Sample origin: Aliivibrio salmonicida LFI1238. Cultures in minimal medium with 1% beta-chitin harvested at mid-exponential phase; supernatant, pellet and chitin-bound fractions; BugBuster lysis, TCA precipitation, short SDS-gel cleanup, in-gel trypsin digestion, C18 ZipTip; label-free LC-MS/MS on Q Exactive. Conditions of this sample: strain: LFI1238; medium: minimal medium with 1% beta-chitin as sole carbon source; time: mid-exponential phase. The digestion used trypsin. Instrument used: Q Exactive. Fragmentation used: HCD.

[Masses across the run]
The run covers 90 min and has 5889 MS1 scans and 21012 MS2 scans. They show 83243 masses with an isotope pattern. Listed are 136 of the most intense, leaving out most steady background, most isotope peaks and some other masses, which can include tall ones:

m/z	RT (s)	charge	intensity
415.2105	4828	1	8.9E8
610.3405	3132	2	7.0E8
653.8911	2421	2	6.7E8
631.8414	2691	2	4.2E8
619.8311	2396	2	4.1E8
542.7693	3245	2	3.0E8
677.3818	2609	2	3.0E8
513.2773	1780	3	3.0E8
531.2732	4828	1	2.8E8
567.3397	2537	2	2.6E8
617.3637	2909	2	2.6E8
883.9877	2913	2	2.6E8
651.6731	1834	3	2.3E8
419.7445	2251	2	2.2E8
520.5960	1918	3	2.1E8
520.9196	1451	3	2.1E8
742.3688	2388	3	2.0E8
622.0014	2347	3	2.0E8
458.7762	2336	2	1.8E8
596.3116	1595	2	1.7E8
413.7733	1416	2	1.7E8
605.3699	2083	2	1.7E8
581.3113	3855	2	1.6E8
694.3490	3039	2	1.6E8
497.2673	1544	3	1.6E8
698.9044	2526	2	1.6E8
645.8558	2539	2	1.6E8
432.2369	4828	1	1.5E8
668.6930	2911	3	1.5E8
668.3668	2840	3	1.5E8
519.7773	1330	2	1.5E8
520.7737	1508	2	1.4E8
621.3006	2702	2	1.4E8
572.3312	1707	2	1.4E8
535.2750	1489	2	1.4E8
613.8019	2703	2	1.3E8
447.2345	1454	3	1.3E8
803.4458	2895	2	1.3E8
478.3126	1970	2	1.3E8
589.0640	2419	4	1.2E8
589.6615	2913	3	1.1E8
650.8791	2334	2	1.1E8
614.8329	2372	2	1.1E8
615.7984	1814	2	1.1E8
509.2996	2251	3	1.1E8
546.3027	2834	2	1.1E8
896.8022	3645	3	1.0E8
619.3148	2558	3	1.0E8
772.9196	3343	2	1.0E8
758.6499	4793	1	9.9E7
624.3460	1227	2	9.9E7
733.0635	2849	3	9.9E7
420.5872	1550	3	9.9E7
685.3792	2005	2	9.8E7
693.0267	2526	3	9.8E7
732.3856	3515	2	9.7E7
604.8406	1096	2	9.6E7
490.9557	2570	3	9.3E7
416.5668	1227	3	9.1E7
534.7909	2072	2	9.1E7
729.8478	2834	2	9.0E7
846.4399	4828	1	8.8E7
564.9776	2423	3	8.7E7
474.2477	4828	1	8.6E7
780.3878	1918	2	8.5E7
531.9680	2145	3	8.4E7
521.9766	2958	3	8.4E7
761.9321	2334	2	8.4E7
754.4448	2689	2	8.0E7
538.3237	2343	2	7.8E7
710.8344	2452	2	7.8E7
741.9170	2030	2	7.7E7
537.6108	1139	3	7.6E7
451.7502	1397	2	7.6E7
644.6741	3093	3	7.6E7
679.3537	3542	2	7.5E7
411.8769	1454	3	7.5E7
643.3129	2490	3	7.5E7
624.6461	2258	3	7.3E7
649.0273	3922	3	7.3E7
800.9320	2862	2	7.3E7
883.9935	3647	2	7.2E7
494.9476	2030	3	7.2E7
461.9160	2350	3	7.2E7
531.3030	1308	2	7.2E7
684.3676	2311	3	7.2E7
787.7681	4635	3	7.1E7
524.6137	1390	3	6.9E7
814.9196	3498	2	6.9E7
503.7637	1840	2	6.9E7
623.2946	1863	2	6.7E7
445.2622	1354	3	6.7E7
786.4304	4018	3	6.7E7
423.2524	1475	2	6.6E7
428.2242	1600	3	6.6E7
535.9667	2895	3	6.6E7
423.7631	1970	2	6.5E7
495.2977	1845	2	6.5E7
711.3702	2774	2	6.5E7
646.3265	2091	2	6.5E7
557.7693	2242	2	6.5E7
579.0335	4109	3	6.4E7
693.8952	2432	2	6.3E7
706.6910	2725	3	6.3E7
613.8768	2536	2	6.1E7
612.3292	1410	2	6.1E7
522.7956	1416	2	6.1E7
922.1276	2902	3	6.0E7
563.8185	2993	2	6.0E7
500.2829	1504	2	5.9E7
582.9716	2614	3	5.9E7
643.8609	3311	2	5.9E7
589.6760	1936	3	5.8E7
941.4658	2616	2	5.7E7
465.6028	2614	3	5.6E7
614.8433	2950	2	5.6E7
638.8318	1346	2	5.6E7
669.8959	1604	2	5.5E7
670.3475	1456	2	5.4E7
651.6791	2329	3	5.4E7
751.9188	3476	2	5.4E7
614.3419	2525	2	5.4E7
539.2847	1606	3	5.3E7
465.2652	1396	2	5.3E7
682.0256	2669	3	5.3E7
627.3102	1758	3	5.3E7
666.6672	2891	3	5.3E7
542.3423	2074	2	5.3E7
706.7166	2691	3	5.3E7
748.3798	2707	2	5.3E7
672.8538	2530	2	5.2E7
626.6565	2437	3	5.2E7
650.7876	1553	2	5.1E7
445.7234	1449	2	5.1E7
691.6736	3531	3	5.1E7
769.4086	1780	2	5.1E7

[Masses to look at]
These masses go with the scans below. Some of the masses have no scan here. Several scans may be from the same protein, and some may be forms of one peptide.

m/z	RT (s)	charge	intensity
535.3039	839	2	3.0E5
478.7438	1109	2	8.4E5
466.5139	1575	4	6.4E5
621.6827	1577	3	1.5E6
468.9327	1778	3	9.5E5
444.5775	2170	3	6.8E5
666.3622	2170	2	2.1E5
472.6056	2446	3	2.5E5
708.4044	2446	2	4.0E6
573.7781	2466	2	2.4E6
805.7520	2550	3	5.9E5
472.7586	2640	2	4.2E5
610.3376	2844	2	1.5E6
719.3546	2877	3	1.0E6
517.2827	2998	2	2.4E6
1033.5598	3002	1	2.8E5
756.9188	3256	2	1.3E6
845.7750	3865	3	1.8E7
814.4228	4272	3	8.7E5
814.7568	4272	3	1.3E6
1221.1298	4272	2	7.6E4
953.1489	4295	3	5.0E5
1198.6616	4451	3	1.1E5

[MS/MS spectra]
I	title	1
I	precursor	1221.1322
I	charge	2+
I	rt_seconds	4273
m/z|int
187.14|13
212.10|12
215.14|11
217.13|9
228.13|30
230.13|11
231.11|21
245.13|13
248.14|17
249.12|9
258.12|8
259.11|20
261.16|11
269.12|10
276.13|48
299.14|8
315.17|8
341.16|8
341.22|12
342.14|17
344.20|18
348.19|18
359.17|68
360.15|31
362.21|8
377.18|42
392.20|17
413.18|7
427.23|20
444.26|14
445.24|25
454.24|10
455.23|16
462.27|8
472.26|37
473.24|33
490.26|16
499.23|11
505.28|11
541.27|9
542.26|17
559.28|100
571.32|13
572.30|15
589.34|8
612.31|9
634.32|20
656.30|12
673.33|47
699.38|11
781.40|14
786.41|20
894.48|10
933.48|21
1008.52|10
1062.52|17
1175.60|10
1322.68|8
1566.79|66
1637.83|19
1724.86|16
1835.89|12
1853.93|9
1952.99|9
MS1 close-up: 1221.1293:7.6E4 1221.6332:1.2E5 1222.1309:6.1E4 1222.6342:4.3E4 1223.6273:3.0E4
ID: QFTIVQSAPFFLEFLNPNSNK - very strong
Peaks accounted for: 261.16 is y2 | 348.19 is y3 | 559.28 is y5 | 673.33 is y6 | 786.41 is y7 | 933.48 is y8 | 1062.52 is y9 | 1175.60 is y10 | 1322.68 is y11 | 1566.79 is y13 | 1637.83 is y14 | 1724.86 is y15 | 276.13 is b2 | 377.18 is b3 | 490.26 is b4 | 589.34 is b5 | 541.27 is y5-H2O | 542.26 is y5-NH3 | 656.30 is y6-NH3 | 1835.89 is y16-NH3 | 258.12 is b2-H2O | 259.11 is b2-NH3 | 359.17 is b3-H2O | 360.15 is b3-NH3 | 472.26 is b4-H2O | 473.24 is b4-NH3 | 571.32 is b5-H2O | 572.30 is b5-NH3 | 699.38 is b6-H2O | 248.14 is a2 | 462.27 is a4 | 187.14 is int TI-CO | 212.10 is int NP | 215.14 is int TI | 217.13 is int PF-CO | 228.13 is int VQ | 231.11 is int FT-H2O | 245.13 is int PF | 249.12 is int FT | 299.14 is int PNS | 315.17 is int VQS | 341.22 is int IVQ | 344.20 is int FTI-H2O | 362.21 is int FTI | 392.20 is int PFF | 413.18 is int NPNS | 505.28 is int PFFL | 634.32 is int PFFLE | 781.40 is int PFFLEF

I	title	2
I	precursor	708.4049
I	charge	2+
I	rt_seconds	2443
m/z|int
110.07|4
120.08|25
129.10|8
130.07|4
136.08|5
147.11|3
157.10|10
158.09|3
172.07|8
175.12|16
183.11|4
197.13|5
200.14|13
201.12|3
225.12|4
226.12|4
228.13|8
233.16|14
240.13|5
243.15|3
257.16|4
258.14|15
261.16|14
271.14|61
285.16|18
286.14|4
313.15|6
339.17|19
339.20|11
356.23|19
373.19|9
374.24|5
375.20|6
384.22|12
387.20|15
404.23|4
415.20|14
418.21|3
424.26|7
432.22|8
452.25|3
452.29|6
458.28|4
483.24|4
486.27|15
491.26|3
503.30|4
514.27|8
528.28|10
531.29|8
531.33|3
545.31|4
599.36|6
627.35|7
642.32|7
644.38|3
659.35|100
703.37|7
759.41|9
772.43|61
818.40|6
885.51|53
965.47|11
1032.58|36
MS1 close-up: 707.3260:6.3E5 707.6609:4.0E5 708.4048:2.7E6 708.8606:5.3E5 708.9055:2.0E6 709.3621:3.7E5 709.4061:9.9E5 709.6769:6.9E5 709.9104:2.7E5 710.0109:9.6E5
ID: VGNLFILPASQTR - very strong
Peaks accounted for: 175.12 is y1 | 404.23 is y3 | 491.26 is y4 | 659.35 is y6 | 772.43 is y7 | 885.51 is y8 | 1032.58 is y9 | 157.10 is b2 | 271.14 is b3 | 384.22 is b4 | 531.29 is b5 | 644.38 is b6 | 158.09 is y1-NH3 | 387.20 is y3-NH3 | 642.32 is y6-NH3 | 514.27 is b5-NH3 | 627.35 is b6-NH3 | 129.10 is a2 | 243.15 is a3 | 356.23 is a4 | 503.30 is a5 | 172.07 is int GN | 200.14 is int NL-CO | 228.13 is int NL | 233.16 is int LF-CO | 261.16 is int LF | 285.16 is int GNL | 374.24 is int LFI | 375.20 is int NLF | 432.22 is int GNLF | 120.08 is immonium F

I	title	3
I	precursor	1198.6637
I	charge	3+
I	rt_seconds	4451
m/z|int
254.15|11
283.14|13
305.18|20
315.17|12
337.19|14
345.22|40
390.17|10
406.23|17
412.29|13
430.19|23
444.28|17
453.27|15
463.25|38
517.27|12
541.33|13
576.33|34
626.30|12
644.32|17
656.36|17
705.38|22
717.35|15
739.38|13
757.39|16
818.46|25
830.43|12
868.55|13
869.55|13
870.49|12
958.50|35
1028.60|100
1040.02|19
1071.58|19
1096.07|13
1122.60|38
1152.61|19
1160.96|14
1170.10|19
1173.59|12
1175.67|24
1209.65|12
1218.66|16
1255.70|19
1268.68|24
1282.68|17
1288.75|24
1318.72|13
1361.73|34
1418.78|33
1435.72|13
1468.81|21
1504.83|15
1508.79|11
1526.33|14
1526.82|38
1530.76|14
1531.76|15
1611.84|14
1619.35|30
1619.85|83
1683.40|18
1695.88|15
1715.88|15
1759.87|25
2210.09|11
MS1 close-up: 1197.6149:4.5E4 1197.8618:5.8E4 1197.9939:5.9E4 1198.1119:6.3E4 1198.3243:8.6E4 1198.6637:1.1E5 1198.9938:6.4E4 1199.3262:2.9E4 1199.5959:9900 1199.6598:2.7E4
ID: none found

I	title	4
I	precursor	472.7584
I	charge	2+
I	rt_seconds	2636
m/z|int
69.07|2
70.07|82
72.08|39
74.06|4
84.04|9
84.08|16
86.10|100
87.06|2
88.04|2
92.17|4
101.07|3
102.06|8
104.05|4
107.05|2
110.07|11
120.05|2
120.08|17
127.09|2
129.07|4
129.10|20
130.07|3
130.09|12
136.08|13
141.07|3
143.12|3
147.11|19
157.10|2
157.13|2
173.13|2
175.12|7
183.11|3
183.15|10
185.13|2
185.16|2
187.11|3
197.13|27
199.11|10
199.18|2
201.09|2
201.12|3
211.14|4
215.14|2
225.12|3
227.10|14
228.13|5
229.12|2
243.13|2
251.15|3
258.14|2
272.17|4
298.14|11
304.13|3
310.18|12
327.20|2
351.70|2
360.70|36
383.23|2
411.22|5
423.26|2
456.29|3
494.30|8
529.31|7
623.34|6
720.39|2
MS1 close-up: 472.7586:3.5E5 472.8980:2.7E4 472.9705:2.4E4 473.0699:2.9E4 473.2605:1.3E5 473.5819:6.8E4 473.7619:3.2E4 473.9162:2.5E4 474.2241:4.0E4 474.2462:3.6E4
ID: [-17.0265]-QLPEALYK - very strong
Peaks accounted for: 147.11 is y1 | 310.18 is y2 | 423.26 is y3 | 494.30 is y4 | 623.34 is y5 | 720.39 is y6 | 360.70 is y6^2 | 225.12 is b2 | 129.10 is y1-H2O | 130.09 is y1-NH3 | 351.70 is y6-H2O^2 | 84.04 is a1 | 197.13 is a2 | 157.13 is int AL-CO | 183.15 is int LP-CO | 185.13 is int AL | 199.11 is int PE-CO | 201.09 is int EA | 211.14 is int LP | 227.10 is int PE | 298.14 is int PEA | 411.22 is int LPEA | 70.07 is immonium P | 84.08 is immonium K-NH3 | 86.10 is immonium L/I | 101.07 is immonium Q | 102.06 is immonium E | 136.08 is immonium Y

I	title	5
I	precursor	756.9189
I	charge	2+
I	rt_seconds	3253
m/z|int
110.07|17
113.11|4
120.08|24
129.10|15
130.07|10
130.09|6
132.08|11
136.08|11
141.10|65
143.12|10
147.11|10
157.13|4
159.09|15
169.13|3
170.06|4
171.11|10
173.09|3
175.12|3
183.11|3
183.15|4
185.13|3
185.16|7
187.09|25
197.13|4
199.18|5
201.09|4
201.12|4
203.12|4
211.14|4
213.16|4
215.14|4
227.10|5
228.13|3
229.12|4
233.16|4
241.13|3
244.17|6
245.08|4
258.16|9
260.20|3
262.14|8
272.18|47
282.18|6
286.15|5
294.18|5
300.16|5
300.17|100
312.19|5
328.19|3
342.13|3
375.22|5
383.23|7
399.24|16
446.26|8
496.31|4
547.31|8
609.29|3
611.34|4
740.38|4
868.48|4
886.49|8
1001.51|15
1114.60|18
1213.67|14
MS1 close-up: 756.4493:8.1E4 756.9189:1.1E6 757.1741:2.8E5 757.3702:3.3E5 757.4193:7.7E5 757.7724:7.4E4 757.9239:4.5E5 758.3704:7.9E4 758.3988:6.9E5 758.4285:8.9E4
ID: LWVLDEPLTAIDK - very strong
Peaks accounted for: 147.11 is y1 | 262.14 is y2 | 375.22 is y3 | 446.26 is y4 | 547.31 is y5 | 886.49 is y8 | 1001.51 is y9 | 1114.60 is y10 | 1213.67 is y11 | 300.17 is b2 | 399.24 is b3 | 129.10 is y1-H2O | 130.09 is y1-NH3 | 868.48 is y8-H2O | 272.18 is a2 | 157.13 is int AI-CO | 173.09 is int TA | 183.15 is int PL-CO | 185.13 is int AI | 185.16 is int VL-CO | 197.13 is int LT-H2O | 201.12 is int LD-CO | 211.14 is int PL | 213.16 is int VL | 215.14 is int LT | 227.10 is int EP | 229.12 is int LD | 245.08 is int DE | 258.16 is int WV-CO | 286.15 is int WV | 294.18 is int PLT-H2O | 300.16 is int AID | 312.19 is int PLT | 328.19 is int VLD | 342.13 is int DEP | 383.23 is int PLTA | 496.31 is int PLTAI | 611.34 is int PLTAID | 159.09 is immonium W

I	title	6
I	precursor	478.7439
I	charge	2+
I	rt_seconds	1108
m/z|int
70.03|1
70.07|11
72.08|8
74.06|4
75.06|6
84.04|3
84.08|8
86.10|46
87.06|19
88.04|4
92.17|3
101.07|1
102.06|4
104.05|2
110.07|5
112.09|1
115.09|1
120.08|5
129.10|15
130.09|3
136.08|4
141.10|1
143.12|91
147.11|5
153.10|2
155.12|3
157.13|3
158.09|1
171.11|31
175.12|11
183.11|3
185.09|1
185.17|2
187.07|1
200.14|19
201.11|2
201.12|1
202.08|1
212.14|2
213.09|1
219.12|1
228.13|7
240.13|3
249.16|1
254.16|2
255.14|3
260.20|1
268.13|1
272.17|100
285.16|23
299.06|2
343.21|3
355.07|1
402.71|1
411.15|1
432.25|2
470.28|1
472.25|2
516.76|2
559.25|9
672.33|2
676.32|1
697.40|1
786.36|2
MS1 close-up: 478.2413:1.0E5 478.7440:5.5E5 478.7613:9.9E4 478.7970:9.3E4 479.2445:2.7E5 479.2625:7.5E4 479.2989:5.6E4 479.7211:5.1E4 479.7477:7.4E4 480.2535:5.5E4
ID: GINLGDDPR - very strong
Peaks accounted for: 175.12 is y1 | 272.17 is y2 | 559.25 is y5 | 672.33 is y6 | 171.11 is b2 | 285.16 is b3 | 158.09 is y1-NH3 | 254.16 is y2-H2O | 255.14 is y2-NH3 | 153.10 is b2-H2O | 268.13 is b3-NH3 | 143.12 is a2 | 185.09 is int DP-CO | 200.14 is int IN-CO | 213.09 is int DP | 228.13 is int IN | 70.07 is immonium P | 86.10 is immonium L/I | 87.06 is immonium N | 88.04 is immonium D | 112.09 is immonium R-NH3

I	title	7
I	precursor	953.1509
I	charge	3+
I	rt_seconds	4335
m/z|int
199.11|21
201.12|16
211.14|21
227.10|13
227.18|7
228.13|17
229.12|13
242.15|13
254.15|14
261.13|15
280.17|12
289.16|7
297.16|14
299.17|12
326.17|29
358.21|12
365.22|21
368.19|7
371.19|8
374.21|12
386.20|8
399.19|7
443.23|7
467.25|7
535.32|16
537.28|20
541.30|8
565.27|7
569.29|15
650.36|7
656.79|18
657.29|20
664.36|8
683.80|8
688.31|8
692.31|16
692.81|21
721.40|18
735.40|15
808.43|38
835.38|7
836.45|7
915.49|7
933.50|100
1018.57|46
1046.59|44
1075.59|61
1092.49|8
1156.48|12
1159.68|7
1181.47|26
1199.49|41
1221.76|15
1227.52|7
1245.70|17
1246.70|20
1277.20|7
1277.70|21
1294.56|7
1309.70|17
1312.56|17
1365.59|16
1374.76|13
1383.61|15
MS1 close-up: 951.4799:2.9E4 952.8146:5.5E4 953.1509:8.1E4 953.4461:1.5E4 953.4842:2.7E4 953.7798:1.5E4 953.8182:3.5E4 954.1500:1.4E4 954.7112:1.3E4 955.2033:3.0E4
ID: unassigned
Several fragments fit a peptide of similar m/z: AGSGIGFTDDDYIAVGASILPTAEGIFAK, 3+, precursor 952.82. Ions: 365.22 is y3 | 386.20 is b5 | 443.23 is b6 | 535.32 is y5 | 664.36 is y6 | 735.40 is y7 | 836.45 is y8 | 933.50 is y9 | 1046.59 is y10 | 1159.68 is y11 | 1199.49 is b12 | 1246.70 is y12 | 1312.56 is b13 | 1374.76 is y14 | 1383.61 is b14

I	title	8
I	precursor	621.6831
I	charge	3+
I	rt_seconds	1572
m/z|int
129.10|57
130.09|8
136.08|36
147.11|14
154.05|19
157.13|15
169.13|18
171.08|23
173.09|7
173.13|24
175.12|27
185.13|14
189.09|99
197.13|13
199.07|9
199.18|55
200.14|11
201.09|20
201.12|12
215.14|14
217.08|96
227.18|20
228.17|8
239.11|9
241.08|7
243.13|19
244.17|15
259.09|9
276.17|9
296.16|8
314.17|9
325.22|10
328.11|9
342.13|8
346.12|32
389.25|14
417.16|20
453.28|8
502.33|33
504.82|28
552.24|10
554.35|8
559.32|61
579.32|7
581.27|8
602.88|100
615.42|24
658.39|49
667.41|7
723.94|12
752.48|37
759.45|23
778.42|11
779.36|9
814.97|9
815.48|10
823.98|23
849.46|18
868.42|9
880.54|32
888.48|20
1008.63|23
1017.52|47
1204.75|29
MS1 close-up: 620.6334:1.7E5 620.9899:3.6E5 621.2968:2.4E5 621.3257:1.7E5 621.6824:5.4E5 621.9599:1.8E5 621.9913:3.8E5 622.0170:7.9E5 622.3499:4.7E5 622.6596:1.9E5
ID: SEEALEPVKQHLLLTR - very strong
Peaks accounted for: 175.12 is y1 | 276.17 is y2 | 389.25 is y3 | 502.33 is y4 | 615.42 is y5 | 752.48 is y6 | 880.54 is y7 | 1008.63 is y8 | 504.82 is y8^2 | 554.35 is y9^2 | 1204.75 is y10 | 602.88 is y10^2 | 667.41 is y11^2 | 723.94 is y12^2 | 823.98 is y14^2 | 217.08 is b2 | 346.12 is b3 | 417.16 is b4 | 658.39 is y11-H2O^2 | 814.97 is y14-H2O^2 | 199.07 is b2-H2O | 328.11 is b3-H2O | 189.09 is a2 | 157.13 is int AL-CO | 169.13 is int PV-CO | 173.09 is int EA-CO | 185.13 is int AL | 197.13 is int PV | 199.18 is int LL-CO | 201.09 is int EA | 215.14 is int LT | 227.18 is int LL | 228.17 is int VK | 241.08 is int EE-H2O | 243.13 is int LE | 259.09 is int EE | 296.16 is int EAL-H2O | 314.17 is int EAL | 325.22 is int PVK | 453.28 is int PVKQ | 815.48 is y14-H2O^2 M+1

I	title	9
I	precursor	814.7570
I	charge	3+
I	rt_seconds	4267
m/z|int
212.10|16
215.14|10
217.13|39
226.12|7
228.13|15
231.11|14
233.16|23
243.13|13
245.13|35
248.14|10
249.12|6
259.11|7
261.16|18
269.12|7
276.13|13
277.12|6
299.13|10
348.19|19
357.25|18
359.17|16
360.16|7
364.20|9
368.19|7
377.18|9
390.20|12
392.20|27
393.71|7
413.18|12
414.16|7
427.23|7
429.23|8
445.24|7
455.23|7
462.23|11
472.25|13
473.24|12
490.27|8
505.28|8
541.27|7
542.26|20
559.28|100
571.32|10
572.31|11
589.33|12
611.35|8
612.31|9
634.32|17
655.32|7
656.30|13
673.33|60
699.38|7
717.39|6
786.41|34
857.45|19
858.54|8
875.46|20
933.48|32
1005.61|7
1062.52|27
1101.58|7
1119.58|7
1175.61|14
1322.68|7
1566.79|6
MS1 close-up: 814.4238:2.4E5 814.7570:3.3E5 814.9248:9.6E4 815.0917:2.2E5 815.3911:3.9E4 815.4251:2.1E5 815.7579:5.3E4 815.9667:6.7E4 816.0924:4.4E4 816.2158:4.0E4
ID: QFTIVQSAPFFLEFLNPNSNK as its M+1 isotope - very strong
Peaks accounted for: 261.16 is y2 | 348.19 is y3 | 462.23 is y4 | 559.28 is y5 | 673.33 is y6 | 786.41 is y7 | 393.71 is y7^2 | 933.48 is y8 | 1062.52 is y9 | 1175.61 is y10 | 1322.68 is y11 | 1566.79 is y13 | 276.13 is b2 | 377.18 is b3 | 490.27 is b4 | 589.33 is b5 | 717.39 is b6 | 875.46 is b8 | 1119.58 is b10 | 541.27 is y5-H2O | 542.26 is y5-NH3 | 655.32 is y6-H2O | 656.30 is y6-NH3 | 259.11 is b2-NH3 | 359.17 is b3-H2O | 360.16 is b3-NH3 | 472.25 is b4-H2O | 473.24 is b4-NH3 | 571.32 is b5-H2O | 572.31 is b5-NH3 | 699.38 is b6-H2O | 857.45 is b8-H2O | 1101.58 is b10-H2O | 248.14 is a2 | 212.10 is int NP | 215.14 is int TI | 217.13 is int PF-CO | 228.13 is int VQ | 231.11 is int FT-H2O | 243.13 is int LE | 245.13 is int PF | 249.12 is int FT | 277.12 is int EF | 299.13 is int PNS | 390.20 is int FLE | 392.20 is int PFF | 413.18 is int NPNS | 505.28 is int PFFL | 634.32 is int PFFLE

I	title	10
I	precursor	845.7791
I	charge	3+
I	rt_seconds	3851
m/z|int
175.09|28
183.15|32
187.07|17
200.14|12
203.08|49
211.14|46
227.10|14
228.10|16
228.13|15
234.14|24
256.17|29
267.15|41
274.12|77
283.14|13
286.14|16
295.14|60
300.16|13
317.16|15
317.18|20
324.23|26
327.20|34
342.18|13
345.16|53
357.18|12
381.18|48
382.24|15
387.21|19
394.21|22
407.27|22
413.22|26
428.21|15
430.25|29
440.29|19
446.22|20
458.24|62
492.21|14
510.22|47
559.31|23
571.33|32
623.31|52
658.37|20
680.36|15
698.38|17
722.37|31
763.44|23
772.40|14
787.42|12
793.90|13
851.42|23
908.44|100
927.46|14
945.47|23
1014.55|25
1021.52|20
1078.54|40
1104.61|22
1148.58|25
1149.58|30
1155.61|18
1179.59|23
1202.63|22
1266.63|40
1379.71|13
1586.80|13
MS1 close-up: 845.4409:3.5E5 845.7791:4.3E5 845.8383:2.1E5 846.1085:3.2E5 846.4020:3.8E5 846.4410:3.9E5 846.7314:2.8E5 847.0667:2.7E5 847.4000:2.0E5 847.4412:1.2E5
ID: no peptide assigned
Several fragments fit a peptide of similar m/z: AMAALLSGETPLLSTGLGEVLEM[+15.9949]SK, 3+, precursor 845.44. Ions: 203.08 is b2 | 234.14 is y2 | 274.12 is b3 | 345.16 is b4 | 381.18 is y3 | 458.24 is b5 | 510.22 is y4 | 571.33 is b6 | 623.31 is y5 | 722.37 is y6 | 851.42 is y7 | 908.44 is y8 | 945.47 is b10 | 1021.52 is y9 | 1078.54 is y10 | 1155.61 is b12 | 1179.59 is y11 | 1266.63 is y12 | 1379.71 is y13

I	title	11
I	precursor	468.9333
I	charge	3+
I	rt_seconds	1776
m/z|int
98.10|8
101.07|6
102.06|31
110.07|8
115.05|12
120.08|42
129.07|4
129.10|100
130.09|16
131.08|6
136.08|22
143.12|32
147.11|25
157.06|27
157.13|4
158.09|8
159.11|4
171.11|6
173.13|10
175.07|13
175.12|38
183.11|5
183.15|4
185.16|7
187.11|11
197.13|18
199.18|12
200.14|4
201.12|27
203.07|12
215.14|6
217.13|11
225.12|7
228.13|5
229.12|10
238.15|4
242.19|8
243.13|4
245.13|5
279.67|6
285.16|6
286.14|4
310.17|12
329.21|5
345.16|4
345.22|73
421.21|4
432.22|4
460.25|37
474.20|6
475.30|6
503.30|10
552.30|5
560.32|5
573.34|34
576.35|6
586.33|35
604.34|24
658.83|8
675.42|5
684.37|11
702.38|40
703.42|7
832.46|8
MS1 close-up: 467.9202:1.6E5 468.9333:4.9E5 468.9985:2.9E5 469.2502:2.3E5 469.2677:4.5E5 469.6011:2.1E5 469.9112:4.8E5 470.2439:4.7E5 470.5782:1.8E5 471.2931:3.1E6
ID: no peptide assigned

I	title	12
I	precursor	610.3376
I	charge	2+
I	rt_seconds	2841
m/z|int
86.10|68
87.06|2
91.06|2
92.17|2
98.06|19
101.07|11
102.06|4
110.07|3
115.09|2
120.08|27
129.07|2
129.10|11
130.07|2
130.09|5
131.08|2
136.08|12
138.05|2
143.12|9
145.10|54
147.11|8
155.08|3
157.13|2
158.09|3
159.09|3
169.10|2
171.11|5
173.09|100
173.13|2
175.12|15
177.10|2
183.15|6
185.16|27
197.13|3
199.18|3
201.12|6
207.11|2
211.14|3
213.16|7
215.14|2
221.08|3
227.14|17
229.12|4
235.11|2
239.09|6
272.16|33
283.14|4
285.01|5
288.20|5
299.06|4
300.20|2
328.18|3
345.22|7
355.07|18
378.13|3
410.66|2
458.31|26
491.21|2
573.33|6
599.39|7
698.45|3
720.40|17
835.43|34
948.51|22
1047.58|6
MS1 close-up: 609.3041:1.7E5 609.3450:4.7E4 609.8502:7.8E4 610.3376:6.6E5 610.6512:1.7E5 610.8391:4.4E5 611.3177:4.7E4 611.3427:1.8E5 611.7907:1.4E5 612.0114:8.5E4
ID: TAVIDFDIGLR - very strong
Peaks accounted for: 175.12 is y1 | 288.20 is y2 | 345.22 is y3 | 458.31 is y4 | 573.33 is y5 | 720.40 is y6 | 835.43 is y7 | 948.51 is y8 | 1047.58 is y9 | 173.09 is b2 | 272.16 is b3 | 158.09 is y1-NH3 | 155.08 is b2-H2O | 145.10 is a2 | 143.12 is int AV-CO | 171.11 is int AV | 185.16 is int VI-CO | 201.12 is int ID-CO | 213.16 is int VI | 229.12 is int ID | 378.13 is int DFD | 491.21 is int IDFD | 86.10 is immonium L/I | 120.08 is immonium F

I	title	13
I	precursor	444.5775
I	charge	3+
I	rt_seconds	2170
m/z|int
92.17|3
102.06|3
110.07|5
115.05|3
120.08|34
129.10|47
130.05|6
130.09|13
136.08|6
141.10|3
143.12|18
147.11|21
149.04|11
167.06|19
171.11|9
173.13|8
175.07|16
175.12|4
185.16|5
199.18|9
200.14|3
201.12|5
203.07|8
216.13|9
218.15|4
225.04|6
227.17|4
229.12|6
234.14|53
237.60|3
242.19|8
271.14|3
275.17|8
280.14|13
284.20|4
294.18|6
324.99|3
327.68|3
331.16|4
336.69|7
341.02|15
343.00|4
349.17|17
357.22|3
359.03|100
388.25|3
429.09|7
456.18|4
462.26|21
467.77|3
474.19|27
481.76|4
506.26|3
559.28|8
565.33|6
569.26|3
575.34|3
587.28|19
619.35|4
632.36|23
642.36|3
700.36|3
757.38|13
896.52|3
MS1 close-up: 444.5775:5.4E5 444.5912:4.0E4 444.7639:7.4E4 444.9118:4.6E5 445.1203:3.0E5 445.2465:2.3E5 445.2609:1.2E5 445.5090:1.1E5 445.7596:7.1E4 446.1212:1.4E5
ID: DSDRILGILDSK - very strong
Peaks accounted for: 147.11 is y1 | 234.14 is y2 | 349.17 is y3 | 462.26 is y4 | 575.34 is y5 | 632.36 is y6 | 565.33 is y10^2 | 203.07 is b2 | 474.19 is b4 | 237.60 is b4^2 | 587.28 is b5 | 700.36 is b6 | 757.38 is b7 | 129.10 is y1-H2O | 130.09 is y1-NH3 | 216.13 is y2-H2O | 331.16 is y3-H2O | 456.18 is b4-H2O | 569.26 is b5-H2O | 175.07 is a2 | 559.28 is a5 | 284.20 is int ILG

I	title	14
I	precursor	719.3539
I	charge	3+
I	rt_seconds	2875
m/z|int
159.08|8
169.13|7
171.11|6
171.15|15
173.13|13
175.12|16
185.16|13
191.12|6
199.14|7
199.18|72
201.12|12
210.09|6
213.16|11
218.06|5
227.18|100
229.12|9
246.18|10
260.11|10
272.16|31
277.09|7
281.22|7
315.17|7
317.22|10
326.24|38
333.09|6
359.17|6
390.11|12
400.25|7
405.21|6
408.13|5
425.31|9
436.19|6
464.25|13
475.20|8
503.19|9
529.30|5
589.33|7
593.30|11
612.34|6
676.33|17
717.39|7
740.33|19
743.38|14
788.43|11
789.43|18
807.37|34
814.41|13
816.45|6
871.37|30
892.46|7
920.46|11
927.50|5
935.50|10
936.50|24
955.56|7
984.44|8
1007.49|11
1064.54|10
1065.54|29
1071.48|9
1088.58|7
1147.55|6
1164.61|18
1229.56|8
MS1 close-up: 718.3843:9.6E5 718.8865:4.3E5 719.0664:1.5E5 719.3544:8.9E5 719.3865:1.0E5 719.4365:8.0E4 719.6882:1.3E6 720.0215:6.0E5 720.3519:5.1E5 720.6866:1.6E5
ID: no peptide assigned
Several fragments fit a peptide of similar m/z: TGIVEFAQALTER, 2+, precursor 717.88. Ions: 159.08 is b2 | 175.12 is y1 | 272.16 is b3 | 405.21 is y3 | 589.33 is y5 | 717.39 is y6 | 788.43 is y7 | 935.50 is y8 | 1064.54 is y9

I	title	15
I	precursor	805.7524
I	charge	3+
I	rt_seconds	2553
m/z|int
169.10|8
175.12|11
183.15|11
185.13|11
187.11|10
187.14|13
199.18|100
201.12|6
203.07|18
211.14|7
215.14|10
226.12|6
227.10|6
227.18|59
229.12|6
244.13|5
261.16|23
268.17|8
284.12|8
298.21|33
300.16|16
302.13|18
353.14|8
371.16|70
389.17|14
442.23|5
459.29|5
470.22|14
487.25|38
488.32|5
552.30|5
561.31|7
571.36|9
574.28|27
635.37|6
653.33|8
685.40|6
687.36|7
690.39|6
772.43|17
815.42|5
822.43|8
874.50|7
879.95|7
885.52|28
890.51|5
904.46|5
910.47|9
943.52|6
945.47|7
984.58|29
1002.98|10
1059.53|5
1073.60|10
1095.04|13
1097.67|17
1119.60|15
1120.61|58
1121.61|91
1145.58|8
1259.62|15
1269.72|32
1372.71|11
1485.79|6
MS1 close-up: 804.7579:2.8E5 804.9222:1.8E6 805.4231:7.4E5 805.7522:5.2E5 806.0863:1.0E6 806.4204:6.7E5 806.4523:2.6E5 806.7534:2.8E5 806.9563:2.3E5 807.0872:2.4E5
ID: LIALDMDGTLLNSDKQISPENK - very strong
Peaks accounted for: 261.16 is y2 | 487.25 is y4 | 244.13 is y4^2 | 574.28 is y5 | 687.36 is y6 | 815.42 is y7 | 943.52 is y8 | 1145.58 is y10 | 1259.62 is y11 | 1372.71 is y12 | 1485.79 is y13 | 822.43 is y15^2 | 879.95 is y16^2 | 945.47 is y17^2 | 1002.98 is y18^2 | 1059.53 is y19^2 | 1095.04 is y20^2 | 227.18 is b2 | 298.21 is b3 | 470.22 is y4-NH3 | 199.18 is a2 | 300.16 is int ALD

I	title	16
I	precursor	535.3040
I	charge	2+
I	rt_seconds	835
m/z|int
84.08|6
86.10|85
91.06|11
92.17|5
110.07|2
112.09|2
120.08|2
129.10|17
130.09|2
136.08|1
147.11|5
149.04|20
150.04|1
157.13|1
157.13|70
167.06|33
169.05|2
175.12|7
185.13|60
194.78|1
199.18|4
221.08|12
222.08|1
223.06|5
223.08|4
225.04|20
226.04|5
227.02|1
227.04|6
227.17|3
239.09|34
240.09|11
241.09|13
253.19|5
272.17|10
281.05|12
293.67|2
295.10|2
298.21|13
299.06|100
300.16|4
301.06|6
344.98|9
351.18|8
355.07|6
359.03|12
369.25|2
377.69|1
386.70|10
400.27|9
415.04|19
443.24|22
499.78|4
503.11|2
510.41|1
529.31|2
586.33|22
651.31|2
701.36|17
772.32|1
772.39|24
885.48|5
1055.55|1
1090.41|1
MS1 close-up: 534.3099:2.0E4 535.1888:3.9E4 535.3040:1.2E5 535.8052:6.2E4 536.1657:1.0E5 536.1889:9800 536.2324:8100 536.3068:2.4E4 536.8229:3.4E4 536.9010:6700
ID: ALLADGEKPR - very strong
Peaks accounted for: 175.12 is y1 | 272.17 is y2 | 400.27 is y3 | 529.31 is y4 | 586.33 is y5 | 293.67 is y5^2 | 701.36 is y6 | 351.18 is y6^2 | 772.39 is y7 | 386.70 is y7^2 | 885.48 is y8 | 443.24 is y8^2 | 499.78 is y9^2 | 185.13 is b2 | 298.21 is b3 | 369.25 is b4 | 377.69 is y7-H2O^2 | 157.13 is a2 | 199.18 is int LL-CO | 227.17 is int LL | 300.16 is int LAD | 84.08 is immonium K-NH3 | 86.10 is immonium L/I | 112.09 is immonium R-NH3

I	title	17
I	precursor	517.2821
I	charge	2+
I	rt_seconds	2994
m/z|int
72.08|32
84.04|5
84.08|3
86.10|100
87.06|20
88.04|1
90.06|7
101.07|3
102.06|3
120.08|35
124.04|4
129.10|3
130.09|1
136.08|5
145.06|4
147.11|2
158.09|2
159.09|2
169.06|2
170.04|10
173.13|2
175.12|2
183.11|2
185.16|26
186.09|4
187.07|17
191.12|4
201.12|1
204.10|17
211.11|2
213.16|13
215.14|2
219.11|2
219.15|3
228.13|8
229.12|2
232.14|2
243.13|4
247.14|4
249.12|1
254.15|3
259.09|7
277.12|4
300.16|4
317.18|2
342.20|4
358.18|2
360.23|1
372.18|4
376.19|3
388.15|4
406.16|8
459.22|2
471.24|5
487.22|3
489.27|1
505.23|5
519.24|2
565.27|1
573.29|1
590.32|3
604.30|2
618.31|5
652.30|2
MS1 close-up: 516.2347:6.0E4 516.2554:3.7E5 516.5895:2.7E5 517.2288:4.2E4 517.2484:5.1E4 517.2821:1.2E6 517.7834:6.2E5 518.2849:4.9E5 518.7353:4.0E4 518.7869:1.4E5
ID: VIEEFVLNA - very strong
Peaks accounted for: 90.06 is y1 | 204.10 is y2 | 317.18 is y3 | 213.16 is b2 | 342.20 is b3 | 471.24 is b4 | 618.31 is b5 | 186.09 is y2-H2O | 187.07 is y2-NH3 | 300.16 is y3-NH3 | 185.16 is a2 | 590.32 is a5 | 215.14 is int IE-CO | 219.15 is int FV-CO | 228.13 is int LN | 243.13 is int IE | 247.14 is int FV | 249.12 is int EF-CO | 259.09 is int EE | 277.12 is int EF | 358.18 is int EFV-H2O | 360.23 is int FVL | 372.18 is int IEE | 376.19 is int EFV | 388.15 is int EEF-H2O | 406.16 is int EEF | 489.27 is int EFVL | 505.23 is int EEFV | 519.24 is int IEEF | 72.08 is immonium V | 84.04 is immonium E-H2O | 86.10 is immonium L/I | 87.06 is immonium N | 102.06 is immonium E | 120.08 is immonium F

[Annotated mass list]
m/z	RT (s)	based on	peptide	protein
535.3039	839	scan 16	ALLADGEKPR	PhnA protein (B6ERP7)
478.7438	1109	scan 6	GINLGDDPR	PhnA protein (B6ERP7)
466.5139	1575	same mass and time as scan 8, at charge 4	SEEALEPVKQHLLLTR	minD
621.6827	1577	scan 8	SEEALEPVKQHLLLTR	minD
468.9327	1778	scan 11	unknown	-
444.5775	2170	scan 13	DSDRILGILDSK	minD
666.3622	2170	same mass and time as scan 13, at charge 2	DSDRILGILDSK	minD
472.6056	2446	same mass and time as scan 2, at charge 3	VGNLFILPASQTR	minD
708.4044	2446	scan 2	VGNLFILPASQTR	minD
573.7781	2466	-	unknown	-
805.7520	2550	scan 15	LIALDMDGTLLNSDKQISPENK	yidA
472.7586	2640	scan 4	[-17.0265]-QLPEALYK	yidA
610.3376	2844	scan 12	TAVIDFDIGLR	minD
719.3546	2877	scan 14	unknown	-
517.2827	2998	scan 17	VIEEFVLNA	yidA
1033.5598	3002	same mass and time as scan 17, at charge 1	VIEEFVLNA	yidA
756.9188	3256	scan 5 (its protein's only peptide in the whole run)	LWVLDEPLTAIDK	ccmA (rests on one peptide)
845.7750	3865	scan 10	unknown	-
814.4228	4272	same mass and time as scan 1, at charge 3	QFTIVQSAPFFLEFLNPNSNK	yidA
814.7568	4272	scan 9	QFTIVQSAPFFLEFLNPNSNK as its M+1 isotope	yidA
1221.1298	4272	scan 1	QFTIVQSAPFFLEFLNPNSNK	yidA
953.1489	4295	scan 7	unknown	-
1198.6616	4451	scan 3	unknown	-

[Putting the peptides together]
- Scans 1, 4, 9, 15 and 17: 4 peptides of Phosphatase (yidA, B6EQW3). These scans cover residues 4-25, 167-195 and 261-269 of its 269 residues.
- Scans 2, 8, 12 and 13: 4 peptides of Septum site-determining protein MinD (minD, B6EIV7). These scans cover residues 34-44, 80-92, 152-163 and 167-182 of its 270 residues.
- Scans 6 and 16: 2 peptides of PhnA protein (VSAL_II0626, B6ERP7). These scans cover residues 113-122 and 158-166 of its 188 residues.